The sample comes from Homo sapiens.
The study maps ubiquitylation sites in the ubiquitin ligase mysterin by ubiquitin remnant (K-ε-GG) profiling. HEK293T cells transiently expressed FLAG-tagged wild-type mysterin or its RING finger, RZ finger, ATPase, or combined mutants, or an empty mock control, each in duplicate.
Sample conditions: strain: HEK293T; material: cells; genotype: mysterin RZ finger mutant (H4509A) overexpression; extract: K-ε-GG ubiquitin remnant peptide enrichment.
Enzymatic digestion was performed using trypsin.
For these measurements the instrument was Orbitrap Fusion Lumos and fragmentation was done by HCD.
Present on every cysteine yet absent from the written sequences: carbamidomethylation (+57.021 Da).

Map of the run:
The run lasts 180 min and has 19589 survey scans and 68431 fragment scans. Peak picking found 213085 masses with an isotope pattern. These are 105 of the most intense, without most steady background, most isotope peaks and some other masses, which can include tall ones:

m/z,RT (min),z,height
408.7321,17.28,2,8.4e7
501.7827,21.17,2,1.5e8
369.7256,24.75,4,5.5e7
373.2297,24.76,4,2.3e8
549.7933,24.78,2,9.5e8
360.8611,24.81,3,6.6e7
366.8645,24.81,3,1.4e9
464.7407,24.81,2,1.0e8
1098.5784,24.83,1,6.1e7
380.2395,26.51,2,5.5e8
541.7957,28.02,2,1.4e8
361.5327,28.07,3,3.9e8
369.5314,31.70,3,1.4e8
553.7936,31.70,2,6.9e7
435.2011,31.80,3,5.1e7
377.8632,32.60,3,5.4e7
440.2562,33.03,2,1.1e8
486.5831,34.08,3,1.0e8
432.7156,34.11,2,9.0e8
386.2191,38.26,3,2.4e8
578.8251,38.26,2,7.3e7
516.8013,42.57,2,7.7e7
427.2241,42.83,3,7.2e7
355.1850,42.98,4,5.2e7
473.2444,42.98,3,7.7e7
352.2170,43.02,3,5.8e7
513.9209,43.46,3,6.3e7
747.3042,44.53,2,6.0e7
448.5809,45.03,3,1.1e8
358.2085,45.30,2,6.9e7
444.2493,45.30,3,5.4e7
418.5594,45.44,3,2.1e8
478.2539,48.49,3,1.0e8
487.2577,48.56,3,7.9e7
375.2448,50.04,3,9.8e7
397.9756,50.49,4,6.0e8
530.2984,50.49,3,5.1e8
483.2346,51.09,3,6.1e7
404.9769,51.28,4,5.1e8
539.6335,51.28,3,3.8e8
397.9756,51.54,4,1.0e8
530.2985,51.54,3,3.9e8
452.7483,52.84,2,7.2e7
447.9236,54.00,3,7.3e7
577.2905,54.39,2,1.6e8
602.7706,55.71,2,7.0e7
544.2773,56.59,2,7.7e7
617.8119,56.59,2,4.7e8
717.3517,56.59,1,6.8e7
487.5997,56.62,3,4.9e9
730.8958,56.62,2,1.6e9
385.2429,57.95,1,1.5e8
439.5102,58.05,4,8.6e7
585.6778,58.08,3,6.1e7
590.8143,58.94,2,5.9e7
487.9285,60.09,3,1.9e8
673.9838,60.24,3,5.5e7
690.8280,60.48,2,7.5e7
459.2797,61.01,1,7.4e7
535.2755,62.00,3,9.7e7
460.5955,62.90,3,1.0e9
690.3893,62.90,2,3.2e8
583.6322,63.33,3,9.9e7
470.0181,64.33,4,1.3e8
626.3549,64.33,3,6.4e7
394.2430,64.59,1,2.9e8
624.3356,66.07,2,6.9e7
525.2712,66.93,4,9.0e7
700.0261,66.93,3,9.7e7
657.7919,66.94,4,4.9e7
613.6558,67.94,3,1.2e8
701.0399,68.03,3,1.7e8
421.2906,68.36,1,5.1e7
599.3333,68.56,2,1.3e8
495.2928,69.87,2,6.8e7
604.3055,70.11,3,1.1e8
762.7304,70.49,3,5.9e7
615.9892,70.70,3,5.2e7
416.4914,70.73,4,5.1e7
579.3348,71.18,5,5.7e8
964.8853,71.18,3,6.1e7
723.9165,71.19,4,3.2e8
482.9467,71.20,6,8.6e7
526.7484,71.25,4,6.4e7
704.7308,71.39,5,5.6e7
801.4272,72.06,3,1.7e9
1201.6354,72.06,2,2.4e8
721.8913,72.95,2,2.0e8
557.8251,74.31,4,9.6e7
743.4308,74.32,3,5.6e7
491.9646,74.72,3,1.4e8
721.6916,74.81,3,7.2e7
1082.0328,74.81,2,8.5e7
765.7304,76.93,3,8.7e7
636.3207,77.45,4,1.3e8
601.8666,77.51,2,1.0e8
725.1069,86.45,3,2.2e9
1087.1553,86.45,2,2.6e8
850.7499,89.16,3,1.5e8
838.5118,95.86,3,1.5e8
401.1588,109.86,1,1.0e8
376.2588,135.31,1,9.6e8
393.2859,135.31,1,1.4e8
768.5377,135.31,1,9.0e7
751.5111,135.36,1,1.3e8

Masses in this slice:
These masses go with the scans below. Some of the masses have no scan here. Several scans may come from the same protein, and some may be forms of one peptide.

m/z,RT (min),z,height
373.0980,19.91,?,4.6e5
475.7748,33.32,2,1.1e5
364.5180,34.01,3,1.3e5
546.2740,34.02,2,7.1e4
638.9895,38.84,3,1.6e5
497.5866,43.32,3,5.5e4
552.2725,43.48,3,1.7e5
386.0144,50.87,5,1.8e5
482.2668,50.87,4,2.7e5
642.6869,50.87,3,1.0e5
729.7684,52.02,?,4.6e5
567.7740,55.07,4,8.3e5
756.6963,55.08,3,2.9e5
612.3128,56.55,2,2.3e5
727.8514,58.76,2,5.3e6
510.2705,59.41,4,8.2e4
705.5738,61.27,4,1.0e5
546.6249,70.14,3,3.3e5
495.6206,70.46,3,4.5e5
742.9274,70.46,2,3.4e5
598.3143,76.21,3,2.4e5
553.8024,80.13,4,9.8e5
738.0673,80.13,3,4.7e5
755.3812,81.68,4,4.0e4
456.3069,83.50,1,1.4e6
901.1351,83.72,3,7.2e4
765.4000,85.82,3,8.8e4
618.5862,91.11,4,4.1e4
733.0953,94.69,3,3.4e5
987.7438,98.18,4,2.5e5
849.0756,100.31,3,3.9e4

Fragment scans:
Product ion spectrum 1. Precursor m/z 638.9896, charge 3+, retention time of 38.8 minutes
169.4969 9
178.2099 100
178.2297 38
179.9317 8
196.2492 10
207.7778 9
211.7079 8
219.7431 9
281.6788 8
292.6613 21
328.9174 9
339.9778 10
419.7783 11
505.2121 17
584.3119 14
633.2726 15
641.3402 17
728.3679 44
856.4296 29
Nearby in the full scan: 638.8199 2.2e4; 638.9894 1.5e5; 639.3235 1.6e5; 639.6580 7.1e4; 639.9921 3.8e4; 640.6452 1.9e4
Peptide candidates:
* [Gln->pyro-Glu]-QHQQQK[GG]ALQSGPPQSR (prob. 0.90)
Identified fragments:
m/z 584.3119: y5
m/z 292.6613: y5 2+
m/z 641.3402: y6
m/z 728.3679: y7
m/z 856.4296: y8
m/z 505.2121: b4
m/z 633.2726: b5

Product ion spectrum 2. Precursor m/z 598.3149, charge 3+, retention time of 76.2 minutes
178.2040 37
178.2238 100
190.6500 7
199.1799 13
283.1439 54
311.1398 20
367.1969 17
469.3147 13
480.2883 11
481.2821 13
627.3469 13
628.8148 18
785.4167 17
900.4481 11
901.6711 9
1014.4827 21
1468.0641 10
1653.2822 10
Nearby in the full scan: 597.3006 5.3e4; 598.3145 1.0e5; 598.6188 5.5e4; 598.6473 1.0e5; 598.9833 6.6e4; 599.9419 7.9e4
Peptide candidates:
* YFLLK[GG]NDGTFIGYK (prob. 0.99)
Identified fragments:
m/z 367.1969: y3
m/z 480.2883: y4
m/z 627.3469: y5
m/z 785.4167: y7
m/z 900.4481: y8
m/z 1014.4827: y9
m/z 628.8148: y10 2+
m/z 311.1398: b2
m/z 283.1439: a2
m/z 469.3147: internal LLK[GG]

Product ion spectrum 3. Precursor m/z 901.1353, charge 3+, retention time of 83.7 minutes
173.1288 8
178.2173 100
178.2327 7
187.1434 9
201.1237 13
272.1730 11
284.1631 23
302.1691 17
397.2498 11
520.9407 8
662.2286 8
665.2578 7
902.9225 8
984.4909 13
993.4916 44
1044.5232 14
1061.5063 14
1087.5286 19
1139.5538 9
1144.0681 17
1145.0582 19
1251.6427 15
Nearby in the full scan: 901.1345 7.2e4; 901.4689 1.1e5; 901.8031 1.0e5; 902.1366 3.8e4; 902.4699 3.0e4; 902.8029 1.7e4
Peptide candidates:
* SITILSTPEGTSAACK[GG]SILEIMHK (prob. 0.55)
* none of these (prob. 0.45)
Identified fragments:
m/z 993.4916: y17 2+
m/z 1087.5286: y19 2+
m/z 1144.0681: y20 2+
m/z 201.1237: b2
m/z 302.1691: b3
m/z 984.4909: y17-H2O 2+
m/z 284.1631: b3-H2O
m/z 397.2498: b4-H2O
m/z 173.1288: a2

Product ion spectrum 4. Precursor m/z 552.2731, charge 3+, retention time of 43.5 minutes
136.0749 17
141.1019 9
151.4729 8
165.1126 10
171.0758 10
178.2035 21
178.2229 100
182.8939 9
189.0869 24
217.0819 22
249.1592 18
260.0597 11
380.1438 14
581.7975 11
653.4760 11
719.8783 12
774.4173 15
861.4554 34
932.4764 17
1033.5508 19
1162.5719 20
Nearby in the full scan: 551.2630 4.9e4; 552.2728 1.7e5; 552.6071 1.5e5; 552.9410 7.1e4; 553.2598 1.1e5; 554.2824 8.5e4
Peptide candidates:
* SEYIETASGNK[GG]VSR (prob. 0.99)
Identified fragments:
m/z 774.4173: y6
m/z 861.4554: y7
m/z 932.4764: y8
m/z 1033.5508: y9
m/z 1162.5719: y10
m/z 581.7975: y10 2+
m/z 719.8783: y12 2+
m/z 217.0819: b2
m/z 380.1438: b3
m/z 189.0869: a2
m/z 136.0749: imm Y

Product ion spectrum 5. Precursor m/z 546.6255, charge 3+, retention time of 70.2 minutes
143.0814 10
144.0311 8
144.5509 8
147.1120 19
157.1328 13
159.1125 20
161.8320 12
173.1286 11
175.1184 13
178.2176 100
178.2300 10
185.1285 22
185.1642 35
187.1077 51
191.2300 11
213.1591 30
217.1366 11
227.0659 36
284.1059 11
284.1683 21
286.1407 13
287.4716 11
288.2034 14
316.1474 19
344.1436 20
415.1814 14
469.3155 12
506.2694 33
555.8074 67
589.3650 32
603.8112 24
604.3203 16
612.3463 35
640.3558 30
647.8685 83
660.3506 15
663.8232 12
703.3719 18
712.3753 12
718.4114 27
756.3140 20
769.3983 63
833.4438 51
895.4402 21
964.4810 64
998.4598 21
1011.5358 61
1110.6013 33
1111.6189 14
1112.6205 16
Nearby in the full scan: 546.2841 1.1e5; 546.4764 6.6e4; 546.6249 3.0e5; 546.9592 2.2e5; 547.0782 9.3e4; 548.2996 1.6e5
Peptide candidates:
* [Acetyl]-SDVAIVK[GG]EGWLHK (prob. 0.99)
Identified fragments:
m/z 147.1120: y1
m/z 284.1683: y2
m/z 640.3558: y5
m/z 769.3983: y6
m/z 1011.5358: y7
m/z 506.2694: y7 2+
m/z 1110.6013: y8
m/z 555.8074: y8 2+
m/z 612.3463: y9 2+
m/z 647.8685: y10 2+
m/z 344.1436: b3
m/z 415.1814: b4
m/z 227.0659: b2-H2O
m/z 316.1474: a3
m/z 157.1328: internal AI-CO
m/z 185.1285: internal AI
m/z 185.1642: internal IV-CO
m/z 213.1591: internal IV
m/z 286.1407: internal DVA

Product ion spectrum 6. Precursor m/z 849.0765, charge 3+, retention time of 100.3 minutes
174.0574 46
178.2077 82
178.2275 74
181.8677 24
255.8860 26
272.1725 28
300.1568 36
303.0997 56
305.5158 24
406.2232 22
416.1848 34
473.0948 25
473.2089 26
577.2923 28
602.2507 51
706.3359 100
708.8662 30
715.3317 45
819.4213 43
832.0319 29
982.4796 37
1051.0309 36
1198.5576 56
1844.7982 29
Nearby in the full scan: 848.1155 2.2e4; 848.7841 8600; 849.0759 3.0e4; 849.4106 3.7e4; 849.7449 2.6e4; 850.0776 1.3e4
Peptide candidates:
* [Acetyl]-MELGELLYNK[GG]SEYIETASGNK (prob. 0.99)
Identified fragments:
m/z 577.2923: y6
m/z 706.3359: y7
m/z 819.4213: y8
m/z 982.4796: y9
m/z 1198.5576: y11
m/z 174.0574: b1
m/z 303.0997: b2
m/z 416.1848: b3
m/z 473.2089: b4
m/z 602.2507: b5
m/z 715.3317: b6
m/z 300.1568: internal ELG

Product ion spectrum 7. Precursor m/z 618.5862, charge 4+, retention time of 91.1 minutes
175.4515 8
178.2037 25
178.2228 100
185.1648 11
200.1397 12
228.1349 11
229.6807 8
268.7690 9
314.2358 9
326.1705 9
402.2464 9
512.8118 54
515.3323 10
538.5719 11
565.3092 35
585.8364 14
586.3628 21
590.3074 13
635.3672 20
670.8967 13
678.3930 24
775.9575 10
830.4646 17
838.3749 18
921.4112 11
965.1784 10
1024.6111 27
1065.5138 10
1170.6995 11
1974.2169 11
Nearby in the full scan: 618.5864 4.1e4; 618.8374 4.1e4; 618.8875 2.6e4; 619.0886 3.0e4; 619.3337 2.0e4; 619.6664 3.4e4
Peptide candidates:
* VTFLCGDAGPLAVGAVIYHK[GG]LR (prob. 0.60)
* none of these (prob. 0.40)
Identified fragments:
m/z 830.4646: y5
m/z 585.8364: y9 2+
m/z 635.3672: y10 2+
m/z 670.8967: y11 2+
m/z 775.9575: y13 2+
m/z 921.4112: b9
Further peaks fit a co-eluting peptide: NPHPSSAFLNLIGFVSR, charge 3, m/z 619.33; its peaks: y5 565.3092, y6 678.3930, b8 838.3749, b10 1065.5138

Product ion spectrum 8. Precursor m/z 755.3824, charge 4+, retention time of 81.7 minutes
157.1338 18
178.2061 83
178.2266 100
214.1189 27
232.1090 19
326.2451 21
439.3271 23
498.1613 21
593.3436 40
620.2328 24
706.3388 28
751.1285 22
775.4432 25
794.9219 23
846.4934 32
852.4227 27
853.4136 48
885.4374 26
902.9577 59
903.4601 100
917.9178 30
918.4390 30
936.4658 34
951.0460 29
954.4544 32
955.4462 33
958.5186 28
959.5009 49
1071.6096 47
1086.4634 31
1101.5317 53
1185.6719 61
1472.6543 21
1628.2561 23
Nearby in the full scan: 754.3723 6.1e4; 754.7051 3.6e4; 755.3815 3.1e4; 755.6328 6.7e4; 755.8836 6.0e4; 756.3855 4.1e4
Peptide candidates:
* KIGDEYFTFITDCKDPK[GG]ACTILLR (prob. 0.90)
Identified fragments:
m/z 775.4432: y6
m/z 846.4934: y7
m/z 1185.6719: y9
m/z 593.3436: y9 2+
m/z 794.9219: y12 2+
m/z 852.4227: y13 2+
m/z 902.9577: y14 2+
m/z 959.5009: y15 2+
m/z 706.3388: b6
m/z 853.4136: b7
m/z 954.4544: b8
m/z 1101.5317: b9
m/z 1071.6096: y8-NH3
m/z 751.1285: precursor-NH3 4+
m/z 903.4601: y14 2+ isotope

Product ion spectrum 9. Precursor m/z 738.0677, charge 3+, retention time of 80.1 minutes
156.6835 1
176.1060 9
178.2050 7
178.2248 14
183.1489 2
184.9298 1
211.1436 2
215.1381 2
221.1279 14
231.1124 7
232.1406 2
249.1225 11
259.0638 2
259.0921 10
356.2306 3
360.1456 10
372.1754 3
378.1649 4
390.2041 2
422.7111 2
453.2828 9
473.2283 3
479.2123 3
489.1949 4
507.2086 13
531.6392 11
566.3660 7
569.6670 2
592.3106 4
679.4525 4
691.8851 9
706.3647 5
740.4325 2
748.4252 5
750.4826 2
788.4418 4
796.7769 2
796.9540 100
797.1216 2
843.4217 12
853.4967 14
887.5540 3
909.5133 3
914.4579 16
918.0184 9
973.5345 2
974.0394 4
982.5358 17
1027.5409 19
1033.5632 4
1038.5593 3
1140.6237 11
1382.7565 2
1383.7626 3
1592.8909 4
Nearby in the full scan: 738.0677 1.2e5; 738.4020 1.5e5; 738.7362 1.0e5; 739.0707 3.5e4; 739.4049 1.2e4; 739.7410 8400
Peptide candidates:
* FTEEIPLK[GG]ILAHNNFVGR (prob. 0.99)
Identified fragments:
m/z 232.1406: y2
m/z 706.3647: y6
m/z 843.4217: y7
m/z 914.4579: y8
m/z 1027.5409: y9
m/z 1140.6237: y10
m/z 1382.7565: y11
m/z 691.8851: y11 2+
m/z 748.4252: y12 2+
m/z 1592.8909: y13
m/z 796.9540: y13 2+
m/z 853.4967: y14 2+
m/z 918.0184: y15 2+
m/z 982.5358: y16 2+
m/z 249.1225: b2
m/z 378.1649: b3
m/z 507.2086: b4
m/z 788.4418: y13-NH3 2+
m/z 909.5133: y15-NH3 2+
m/z 973.5345: y16-H2O 2+
m/z 231.1124: b2-H2O
m/z 489.1949: b4-H2O
m/z 221.1279: a2
m/z 479.2123: a4
m/z 183.1489: internal IP-CO
m/z 211.1436: internal IP
m/z 259.0921: internal EE
m/z 356.2306: internal LK[GG]
m/z 372.1754: internal EEI
m/z 453.2828: internal PLK[GG]
m/z 566.3660: internal IPLK[GG]
m/z 679.4525: internal PLK[GG]IL
m/z 750.4826: internal PLK[GG]ILA
m/z 974.0394: y16-H2O 2+ isotope
m/z 1383.7626: y11 isotope

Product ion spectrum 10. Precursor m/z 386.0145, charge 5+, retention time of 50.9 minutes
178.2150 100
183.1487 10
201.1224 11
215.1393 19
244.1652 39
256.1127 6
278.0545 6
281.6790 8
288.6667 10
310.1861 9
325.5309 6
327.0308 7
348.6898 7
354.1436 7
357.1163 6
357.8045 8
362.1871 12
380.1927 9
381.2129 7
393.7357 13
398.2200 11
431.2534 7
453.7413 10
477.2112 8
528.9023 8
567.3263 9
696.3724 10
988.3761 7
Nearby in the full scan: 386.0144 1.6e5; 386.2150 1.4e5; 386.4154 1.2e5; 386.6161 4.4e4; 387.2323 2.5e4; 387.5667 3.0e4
Peptide candidates:
* IELHGK[GG]PIEVEHSVPK (prob. 0.90)
Identified fragments:
m/z 244.1652: y2
m/z 567.3263: y5
m/z 696.3724: y6
m/z 348.6898: y6 2+
m/z 398.2200: y7 2+
m/z 453.7413: y8-H2O 2+
m/z 215.1393: a2
m/z 354.1436: internal EHS
m/z 380.1927: internal ELH

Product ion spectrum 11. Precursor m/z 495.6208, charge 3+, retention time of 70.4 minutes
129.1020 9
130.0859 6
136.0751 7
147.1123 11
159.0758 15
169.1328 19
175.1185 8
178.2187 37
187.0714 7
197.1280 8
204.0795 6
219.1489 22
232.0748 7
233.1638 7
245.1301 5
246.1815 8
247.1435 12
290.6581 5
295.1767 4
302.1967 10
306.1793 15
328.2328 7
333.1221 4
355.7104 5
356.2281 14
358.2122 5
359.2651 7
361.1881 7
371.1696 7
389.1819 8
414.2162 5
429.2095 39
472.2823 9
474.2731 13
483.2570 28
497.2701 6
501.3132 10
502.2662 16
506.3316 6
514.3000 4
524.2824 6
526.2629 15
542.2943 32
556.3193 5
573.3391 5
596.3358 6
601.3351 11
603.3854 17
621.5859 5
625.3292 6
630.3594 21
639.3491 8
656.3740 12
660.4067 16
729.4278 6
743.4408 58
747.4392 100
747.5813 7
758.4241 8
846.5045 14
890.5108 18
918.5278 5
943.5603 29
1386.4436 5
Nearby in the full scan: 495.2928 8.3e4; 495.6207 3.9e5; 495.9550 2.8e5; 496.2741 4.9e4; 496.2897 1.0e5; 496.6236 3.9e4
Peptide candidates:
* DAK[GG]IPVSGPFLVK (prob. 0.99)
Identified fragments:
m/z 147.1123: y1
m/z 246.1815: y2
m/z 359.2651: y3
m/z 506.3316: y4
m/z 603.3854: y5
m/z 302.1967: y5 2+
m/z 660.4067: y6
m/z 747.4392: y7
m/z 846.5045: y8
m/z 943.5603: y9
m/z 472.2823: y9 2+
m/z 187.0714: b2
m/z 429.2095: b3
m/z 542.2943: b4
m/z 639.3491: b5
m/z 129.1020: y1-H2O
m/z 130.0859: y1-NH3
m/z 729.4278: y7-H2O
m/z 524.2824: b4-H2O
m/z 159.0758: a2
m/z 514.3000: a4
m/z 169.1328: internal PV-CO
m/z 197.1280: internal PV
m/z 245.1301: internal PF
m/z 328.2328: internal K[GG]I-CO
m/z 356.2281: internal K[GG]I
m/z 358.2122: internal PFL
m/z 389.1819: internal SGPF
Further peaks fit a co-eluting peptide: VFLENVIR, charge 2, m/z 495.29; its peaks: y1 175.1185, b2 247.1435, y4 501.3132, y5 630.3594, y6 743.4408, y7 890.5108

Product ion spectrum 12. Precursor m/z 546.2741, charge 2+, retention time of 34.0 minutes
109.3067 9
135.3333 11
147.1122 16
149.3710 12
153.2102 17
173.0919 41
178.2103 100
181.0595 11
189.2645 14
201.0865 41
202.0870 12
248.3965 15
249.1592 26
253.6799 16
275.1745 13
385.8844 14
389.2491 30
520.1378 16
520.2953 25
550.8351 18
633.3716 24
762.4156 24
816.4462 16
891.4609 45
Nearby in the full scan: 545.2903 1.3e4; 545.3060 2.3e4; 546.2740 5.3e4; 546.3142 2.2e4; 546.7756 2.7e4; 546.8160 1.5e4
Peptide candidates:
* AEEEIMK[GG]K (prob. 0.95)
Identified fragments:
m/z 147.1122: y1
m/z 389.2491: y2
m/z 520.2953: y3
m/z 633.3716: y4
m/z 762.4156: y5
m/z 891.4609: y6
m/z 201.0865: b2
m/z 173.0919: a2

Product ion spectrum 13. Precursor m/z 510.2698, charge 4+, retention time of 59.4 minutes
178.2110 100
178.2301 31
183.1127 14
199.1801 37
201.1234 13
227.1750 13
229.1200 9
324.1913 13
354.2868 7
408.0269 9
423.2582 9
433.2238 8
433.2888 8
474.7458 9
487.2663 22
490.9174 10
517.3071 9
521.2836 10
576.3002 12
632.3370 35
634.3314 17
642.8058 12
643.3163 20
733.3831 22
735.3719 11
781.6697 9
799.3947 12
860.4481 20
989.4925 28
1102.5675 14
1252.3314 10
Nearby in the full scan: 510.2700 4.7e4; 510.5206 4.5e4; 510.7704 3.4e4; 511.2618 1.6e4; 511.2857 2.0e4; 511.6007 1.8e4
Peptide candidates:
* EVIVAK[GG]DEVAHTLTENR (prob. 0.90)
Identified fragments:
m/z 632.3370: y5
m/z 733.3831: y6
m/z 642.8058: y11 2+
m/z 799.3947: y13 2+
m/z 229.1200: b2
m/z 324.1913: b3-H2O
m/z 423.2582: b4-H2O
m/z 576.3002: b10-NH3 2+
m/z 201.1234: a2

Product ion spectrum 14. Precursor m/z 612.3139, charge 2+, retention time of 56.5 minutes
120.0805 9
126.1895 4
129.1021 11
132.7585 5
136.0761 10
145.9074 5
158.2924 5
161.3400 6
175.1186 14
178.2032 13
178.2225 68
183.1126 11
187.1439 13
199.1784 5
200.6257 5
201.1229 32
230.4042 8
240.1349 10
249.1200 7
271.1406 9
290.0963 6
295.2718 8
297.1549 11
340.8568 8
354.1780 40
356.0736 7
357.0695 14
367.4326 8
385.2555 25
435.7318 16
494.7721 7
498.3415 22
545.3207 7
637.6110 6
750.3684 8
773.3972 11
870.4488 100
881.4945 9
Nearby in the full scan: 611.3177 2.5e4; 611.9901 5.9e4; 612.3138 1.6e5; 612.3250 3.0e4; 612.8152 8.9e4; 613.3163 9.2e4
Peptide candidates:
* [Gln->pyro-Glu]-QK[GG]PCDLPLR (prob. 0.99)
Identified fragments:
m/z 175.1186: y1
m/z 385.2555: y3
m/z 498.3415: y4
m/z 773.3972: y6
m/z 870.4488: y7
m/z 435.7318: y7 2+
m/z 354.1780: b2

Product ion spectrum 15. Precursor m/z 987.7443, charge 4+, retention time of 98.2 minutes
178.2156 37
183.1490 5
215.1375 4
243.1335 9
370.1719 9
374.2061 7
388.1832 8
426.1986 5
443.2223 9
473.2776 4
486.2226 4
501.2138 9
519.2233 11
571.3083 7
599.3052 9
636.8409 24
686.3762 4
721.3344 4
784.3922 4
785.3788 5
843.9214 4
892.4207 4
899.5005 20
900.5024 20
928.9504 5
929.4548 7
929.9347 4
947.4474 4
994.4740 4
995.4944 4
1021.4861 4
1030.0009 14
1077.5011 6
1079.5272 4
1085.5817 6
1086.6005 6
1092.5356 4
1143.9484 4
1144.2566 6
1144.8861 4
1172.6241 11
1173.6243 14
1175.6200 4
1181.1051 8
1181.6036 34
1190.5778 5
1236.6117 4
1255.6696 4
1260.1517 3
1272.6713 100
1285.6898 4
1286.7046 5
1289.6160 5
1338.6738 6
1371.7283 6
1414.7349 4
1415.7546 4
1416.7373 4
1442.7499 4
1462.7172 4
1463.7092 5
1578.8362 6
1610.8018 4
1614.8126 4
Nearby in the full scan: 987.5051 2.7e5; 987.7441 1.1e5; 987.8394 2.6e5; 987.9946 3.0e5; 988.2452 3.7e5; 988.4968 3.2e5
Peptide candidates:
* TGTQMPIYVTGITNHQNPFSFGNAVPGLTFHWSVTK (prob. 0.90)
Identified fragments:
m/z 1175.6200: y10
m/z 1272.6713: y11
m/z 636.8409: y11 2+
m/z 1371.7283: y12
m/z 686.3762: y12 2+
m/z 388.1832: b4
m/z 519.2233: b5
m/z 892.4207: b8
m/z 1092.5356: b10
m/z 1614.8126: b15
m/z 928.9504: b17 2+
m/z 370.1719: b4-H2O
m/z 501.2138: b5-H2O
m/z 1463.7092: b28-NH3 2+
m/z 374.2061: internal PIY
m/z 473.2776: internal PIYV
m/z 929.4548: b17 2+ isotope

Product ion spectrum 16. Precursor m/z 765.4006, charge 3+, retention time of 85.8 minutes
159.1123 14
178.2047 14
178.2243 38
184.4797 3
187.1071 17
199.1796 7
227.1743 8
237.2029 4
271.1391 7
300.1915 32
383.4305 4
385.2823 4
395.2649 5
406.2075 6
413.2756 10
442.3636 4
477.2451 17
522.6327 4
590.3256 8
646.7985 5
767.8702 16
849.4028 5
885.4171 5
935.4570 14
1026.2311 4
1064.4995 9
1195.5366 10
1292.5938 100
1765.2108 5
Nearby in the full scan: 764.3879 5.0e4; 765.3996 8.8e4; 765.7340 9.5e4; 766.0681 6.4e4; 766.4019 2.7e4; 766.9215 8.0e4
Peptide candidates:
* SVLLLAYK[GG]PMEGNFEEIAR (prob. 0.99)
Identified fragments:
m/z 935.4570: y8
m/z 1064.4995: y9
m/z 1195.5366: y10
m/z 1292.5938: y11
m/z 646.7985: y11 2+
m/z 767.8702: y12 2+
m/z 849.4028: y13 2+
m/z 187.1071: b2
m/z 300.1915: b3
m/z 413.2756: b4
m/z 395.2649: b4-H2O
m/z 159.1123: a2
m/z 385.2823: a4
m/z 199.1796: internal LL-CO
m/z 227.1743: internal LL
m/z 406.2075: internal YK[GG]
m/z 477.2451: internal AYK[GG]
m/z 590.3256: internal LAYK[GG]

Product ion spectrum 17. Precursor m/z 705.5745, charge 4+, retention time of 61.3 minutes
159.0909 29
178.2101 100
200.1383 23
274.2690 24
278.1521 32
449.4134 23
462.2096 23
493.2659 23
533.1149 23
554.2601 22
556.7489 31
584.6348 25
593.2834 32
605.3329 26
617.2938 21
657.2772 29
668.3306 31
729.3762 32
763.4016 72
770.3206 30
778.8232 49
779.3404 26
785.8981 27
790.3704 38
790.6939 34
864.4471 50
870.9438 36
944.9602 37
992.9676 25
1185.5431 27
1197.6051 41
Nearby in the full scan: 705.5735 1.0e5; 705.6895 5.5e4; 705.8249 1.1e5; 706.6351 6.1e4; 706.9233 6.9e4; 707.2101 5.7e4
Peptide candidates:
* AK[GG]HTQENCETWGVNGETGTLVDMK (prob. 0.90)
Identified fragments:
m/z 278.1521: y2
m/z 605.3329: y5
m/z 763.4016: y7
m/z 864.4471: y8
m/z 657.2772: b10 2+
m/z 778.8232: b12 2+
m/z 770.3206: b12-NH3 2+
m/z 159.0909: imm W

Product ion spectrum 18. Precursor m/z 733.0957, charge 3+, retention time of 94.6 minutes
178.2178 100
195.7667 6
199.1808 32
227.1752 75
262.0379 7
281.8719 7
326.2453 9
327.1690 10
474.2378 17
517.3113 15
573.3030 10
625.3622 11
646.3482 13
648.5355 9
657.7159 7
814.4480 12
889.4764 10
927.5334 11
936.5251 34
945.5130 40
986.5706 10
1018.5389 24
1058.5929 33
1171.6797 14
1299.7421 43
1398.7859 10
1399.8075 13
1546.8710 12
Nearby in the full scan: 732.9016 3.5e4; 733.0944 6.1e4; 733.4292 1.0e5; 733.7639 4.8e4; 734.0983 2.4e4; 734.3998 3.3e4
Peptide candidates:
* LLVPTQFVGAIIGK[GG]EGATIR (prob. 0.90)
Identified fragments:
m/z 517.3113: y5
m/z 646.3482: y6
m/z 945.5130: y8
m/z 1058.5929: y9
m/z 1171.6797: y10
m/z 1299.7421: y12
m/z 1398.7859: y13
m/z 936.5251: y17 2+
m/z 227.1752: b2
m/z 326.2453: b3
m/z 927.5334: y17-H2O 2+
m/z 199.1808: a2
m/z 327.1690: internal PTQ
m/z 474.2378: internal PTQF
m/z 573.3030: internal PTQFV

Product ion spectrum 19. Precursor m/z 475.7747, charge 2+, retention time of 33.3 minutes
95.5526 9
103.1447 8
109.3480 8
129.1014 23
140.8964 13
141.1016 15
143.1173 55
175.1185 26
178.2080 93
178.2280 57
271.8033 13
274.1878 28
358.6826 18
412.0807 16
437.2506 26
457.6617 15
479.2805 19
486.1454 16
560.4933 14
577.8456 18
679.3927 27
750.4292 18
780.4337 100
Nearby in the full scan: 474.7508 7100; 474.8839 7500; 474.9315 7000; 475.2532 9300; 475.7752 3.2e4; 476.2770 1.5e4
Peptide candidates:
* TVK[GG]AYVR (prob. 0.98)
Identified fragments:
m/z 175.1185: y1
m/z 274.1878: y2
m/z 437.2506: y3
m/z 750.4292: y5

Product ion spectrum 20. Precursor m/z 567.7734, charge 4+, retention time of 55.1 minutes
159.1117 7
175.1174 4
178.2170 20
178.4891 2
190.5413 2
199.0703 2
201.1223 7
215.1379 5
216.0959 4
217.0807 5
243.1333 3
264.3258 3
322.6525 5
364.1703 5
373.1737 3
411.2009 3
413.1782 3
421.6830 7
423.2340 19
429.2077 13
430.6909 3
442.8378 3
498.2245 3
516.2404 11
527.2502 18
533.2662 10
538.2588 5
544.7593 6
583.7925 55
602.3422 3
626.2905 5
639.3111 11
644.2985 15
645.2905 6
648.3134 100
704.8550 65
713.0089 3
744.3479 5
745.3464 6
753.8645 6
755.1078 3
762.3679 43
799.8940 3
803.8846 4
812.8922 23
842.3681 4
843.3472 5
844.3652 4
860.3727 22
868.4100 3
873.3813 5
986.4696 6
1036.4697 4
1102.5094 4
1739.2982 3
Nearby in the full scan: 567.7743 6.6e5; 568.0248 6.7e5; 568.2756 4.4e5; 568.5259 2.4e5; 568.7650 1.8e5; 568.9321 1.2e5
Peptide candidates:
* K[GG]GESQTDIEITREEDFTR (prob. 0.99)
Identified fragments:
m/z 175.1174: y1
m/z 423.2340: y3
m/z 538.2588: y4
m/z 527.2502: y8 2+
m/z 583.7925: y9 2+
m/z 648.3134: y10 2+
m/z 704.8550: y11 2+
m/z 762.3679: y12 2+
m/z 812.8922: y13 2+
m/z 429.2077: b3
m/z 516.2404: b4
m/z 644.2985: b5
m/z 322.6525: b5 2+
m/z 745.3464: b6
m/z 373.1737: b6 2+
m/z 860.3727: b7
m/z 430.6909: b7 2+
m/z 1036.4697: y8-NH3
m/z 639.3111: y10-H2O 2+
m/z 803.8846: y13-H2O 2+
m/z 868.4100: y14-NH3 2+
m/z 411.2009: b3-H2O
m/z 498.2245: b4-H2O
m/z 626.2905: b5-H2O
m/z 364.1703: b6-H2O 2+
m/z 842.3681: b7-H2O
m/z 843.3472: b7-NH3
m/z 421.6830: b7-H2O 2+
m/z 199.0703: internal ES-H2O
m/z 215.1379: internal IT
m/z 216.0959: internal SQ
m/z 217.0807: internal ES
m/z 243.1333: internal IE

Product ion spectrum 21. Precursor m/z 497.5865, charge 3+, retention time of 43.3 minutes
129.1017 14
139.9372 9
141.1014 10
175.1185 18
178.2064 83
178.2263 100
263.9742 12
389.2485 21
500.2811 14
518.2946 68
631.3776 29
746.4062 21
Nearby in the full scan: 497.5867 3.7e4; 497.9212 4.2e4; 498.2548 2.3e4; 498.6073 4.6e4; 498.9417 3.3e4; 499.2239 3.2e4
Peptide candidates:
* K[GG]GESQTDIEITR (prob. 0.90)
Identified fragments:
m/z 175.1185: y1
m/z 389.2485: y3
m/z 518.2946: y4
m/z 631.3776: y5
m/z 746.4062: y6
m/z 500.2811: y4-H2O

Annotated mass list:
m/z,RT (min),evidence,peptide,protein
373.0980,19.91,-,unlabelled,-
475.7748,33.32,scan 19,TVK[GG]AYVR,NUP210
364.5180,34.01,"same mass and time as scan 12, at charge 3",AEEEIMK[GG]K,IGF2BP3
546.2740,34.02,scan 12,AEEEIMK[GG]K,IGF2BP3
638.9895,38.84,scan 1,[Gln->pyro-Glu]-QHQQQK[GG]ALQSGPPQSR,IGF2BP3
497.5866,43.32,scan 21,K[GG]GESQTDIEITR,CCT3
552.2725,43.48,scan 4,SEYIETASGNK[GG]VSR,DCTN5
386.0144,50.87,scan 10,IELHGK[GG]PIEVEHSVPK,IGF2BP3
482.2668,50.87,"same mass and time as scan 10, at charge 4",IELHGK[GG]PIEVEHSVPK,IGF2BP3
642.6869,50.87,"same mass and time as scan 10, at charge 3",IELHGK[GG]PIEVEHSVPK,IGF2BP3
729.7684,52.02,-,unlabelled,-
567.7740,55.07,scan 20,K[GG]GESQTDIEITREEDFTR,CCT3
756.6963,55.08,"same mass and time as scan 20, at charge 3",K[GG]GESQTDIEITREEDFTR,CCT3
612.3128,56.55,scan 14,[Gln->pyro-Glu]-QK[GG]PCDLPLR,IGF2BP3
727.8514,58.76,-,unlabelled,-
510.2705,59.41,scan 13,EVIVAK[GG]DEVAHTLTENR,AKT1
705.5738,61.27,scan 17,AK[GG]HTQENCETWGVNGETGTLVDMK,CCT3
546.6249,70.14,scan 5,[Acetyl]-SDVAIVK[GG]EGWLHK,AKT1
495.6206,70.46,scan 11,DAK[GG]IPVSGPFLVK,IGF2BP3
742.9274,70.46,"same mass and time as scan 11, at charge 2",DAK[GG]IPVSGPFLVK,IGF2BP3
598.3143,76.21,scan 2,YFLLK[GG]NDGTFIGYK,AKT1
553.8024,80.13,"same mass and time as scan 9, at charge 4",FTEEIPLK[GG]ILAHNNFVGR,IGF2BP3
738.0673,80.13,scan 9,FTEEIPLK[GG]ILAHNNFVGR,IGF2BP3
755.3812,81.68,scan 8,KIGDEYFTFITDCKDPK[GG]ACTILLR,CCT3
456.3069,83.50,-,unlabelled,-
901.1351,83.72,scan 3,SITILSTPEGTSAACK[GG]SILEIMHK (uncertain),"IGF2BP3, if the peptide is right"
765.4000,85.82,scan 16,SVLLLAYK[GG]PMEGNFEEIAR,DDB1
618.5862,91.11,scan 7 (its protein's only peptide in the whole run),VTFLCGDAGPLAVGAVIYHK[GG]LR (uncertain),"LANCL2, if the peptide is right (rests on one peptide)"
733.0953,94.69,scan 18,LLVPTQFVGAIIGK[GG]EGATIR,IGF2BP3
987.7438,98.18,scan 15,TGTQMPIYVTGITNHQNPFSFGNAVPGLTFHWSVTK,NUP210
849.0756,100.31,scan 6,[Acetyl]-MELGELLYNK[GG]SEYIETASGNK,DCTN5

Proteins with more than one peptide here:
- Scans 1, 9, 10, 11, 12, 14 and 18: 7 peptides of Insulin-like growth factor 2 mRNA-binding protein 3 (IGF2BP3, O00425). These scans cover residues 24-36, 61-76, 191-219, 273-290, 339-346 and 562-577 of its 579 residues. Scan 3 may belong here too.
- Scans 2, 5 and 13: 3 peptides of RAC-alpha serine/threonine-protein kinase (AKT1, P31749). These scans cover residues 2-14, 26-39 and 184-200 of its 480 residues.
- Scans 4 and 6: 2 peptides of Dynactin subunit 5 (DCTN5, Q9BTE1). These scans cover residues 1-24 of its 182 residues.
- Scans 8, 17, 20 and 21: 4 peptides of T-complex protein 1 subunit gamma (CCT3, P49368). These scans cover residues 249-266, 354-377 and 468-491 of its 545 residues.
- Scans 15 and 19: 2 peptides of Nuclear pore membrane glycoprotein 210 (NUP210, Q8TEM1). These scans cover residues 994-1000 and 1181-1216 of its 1887 residues.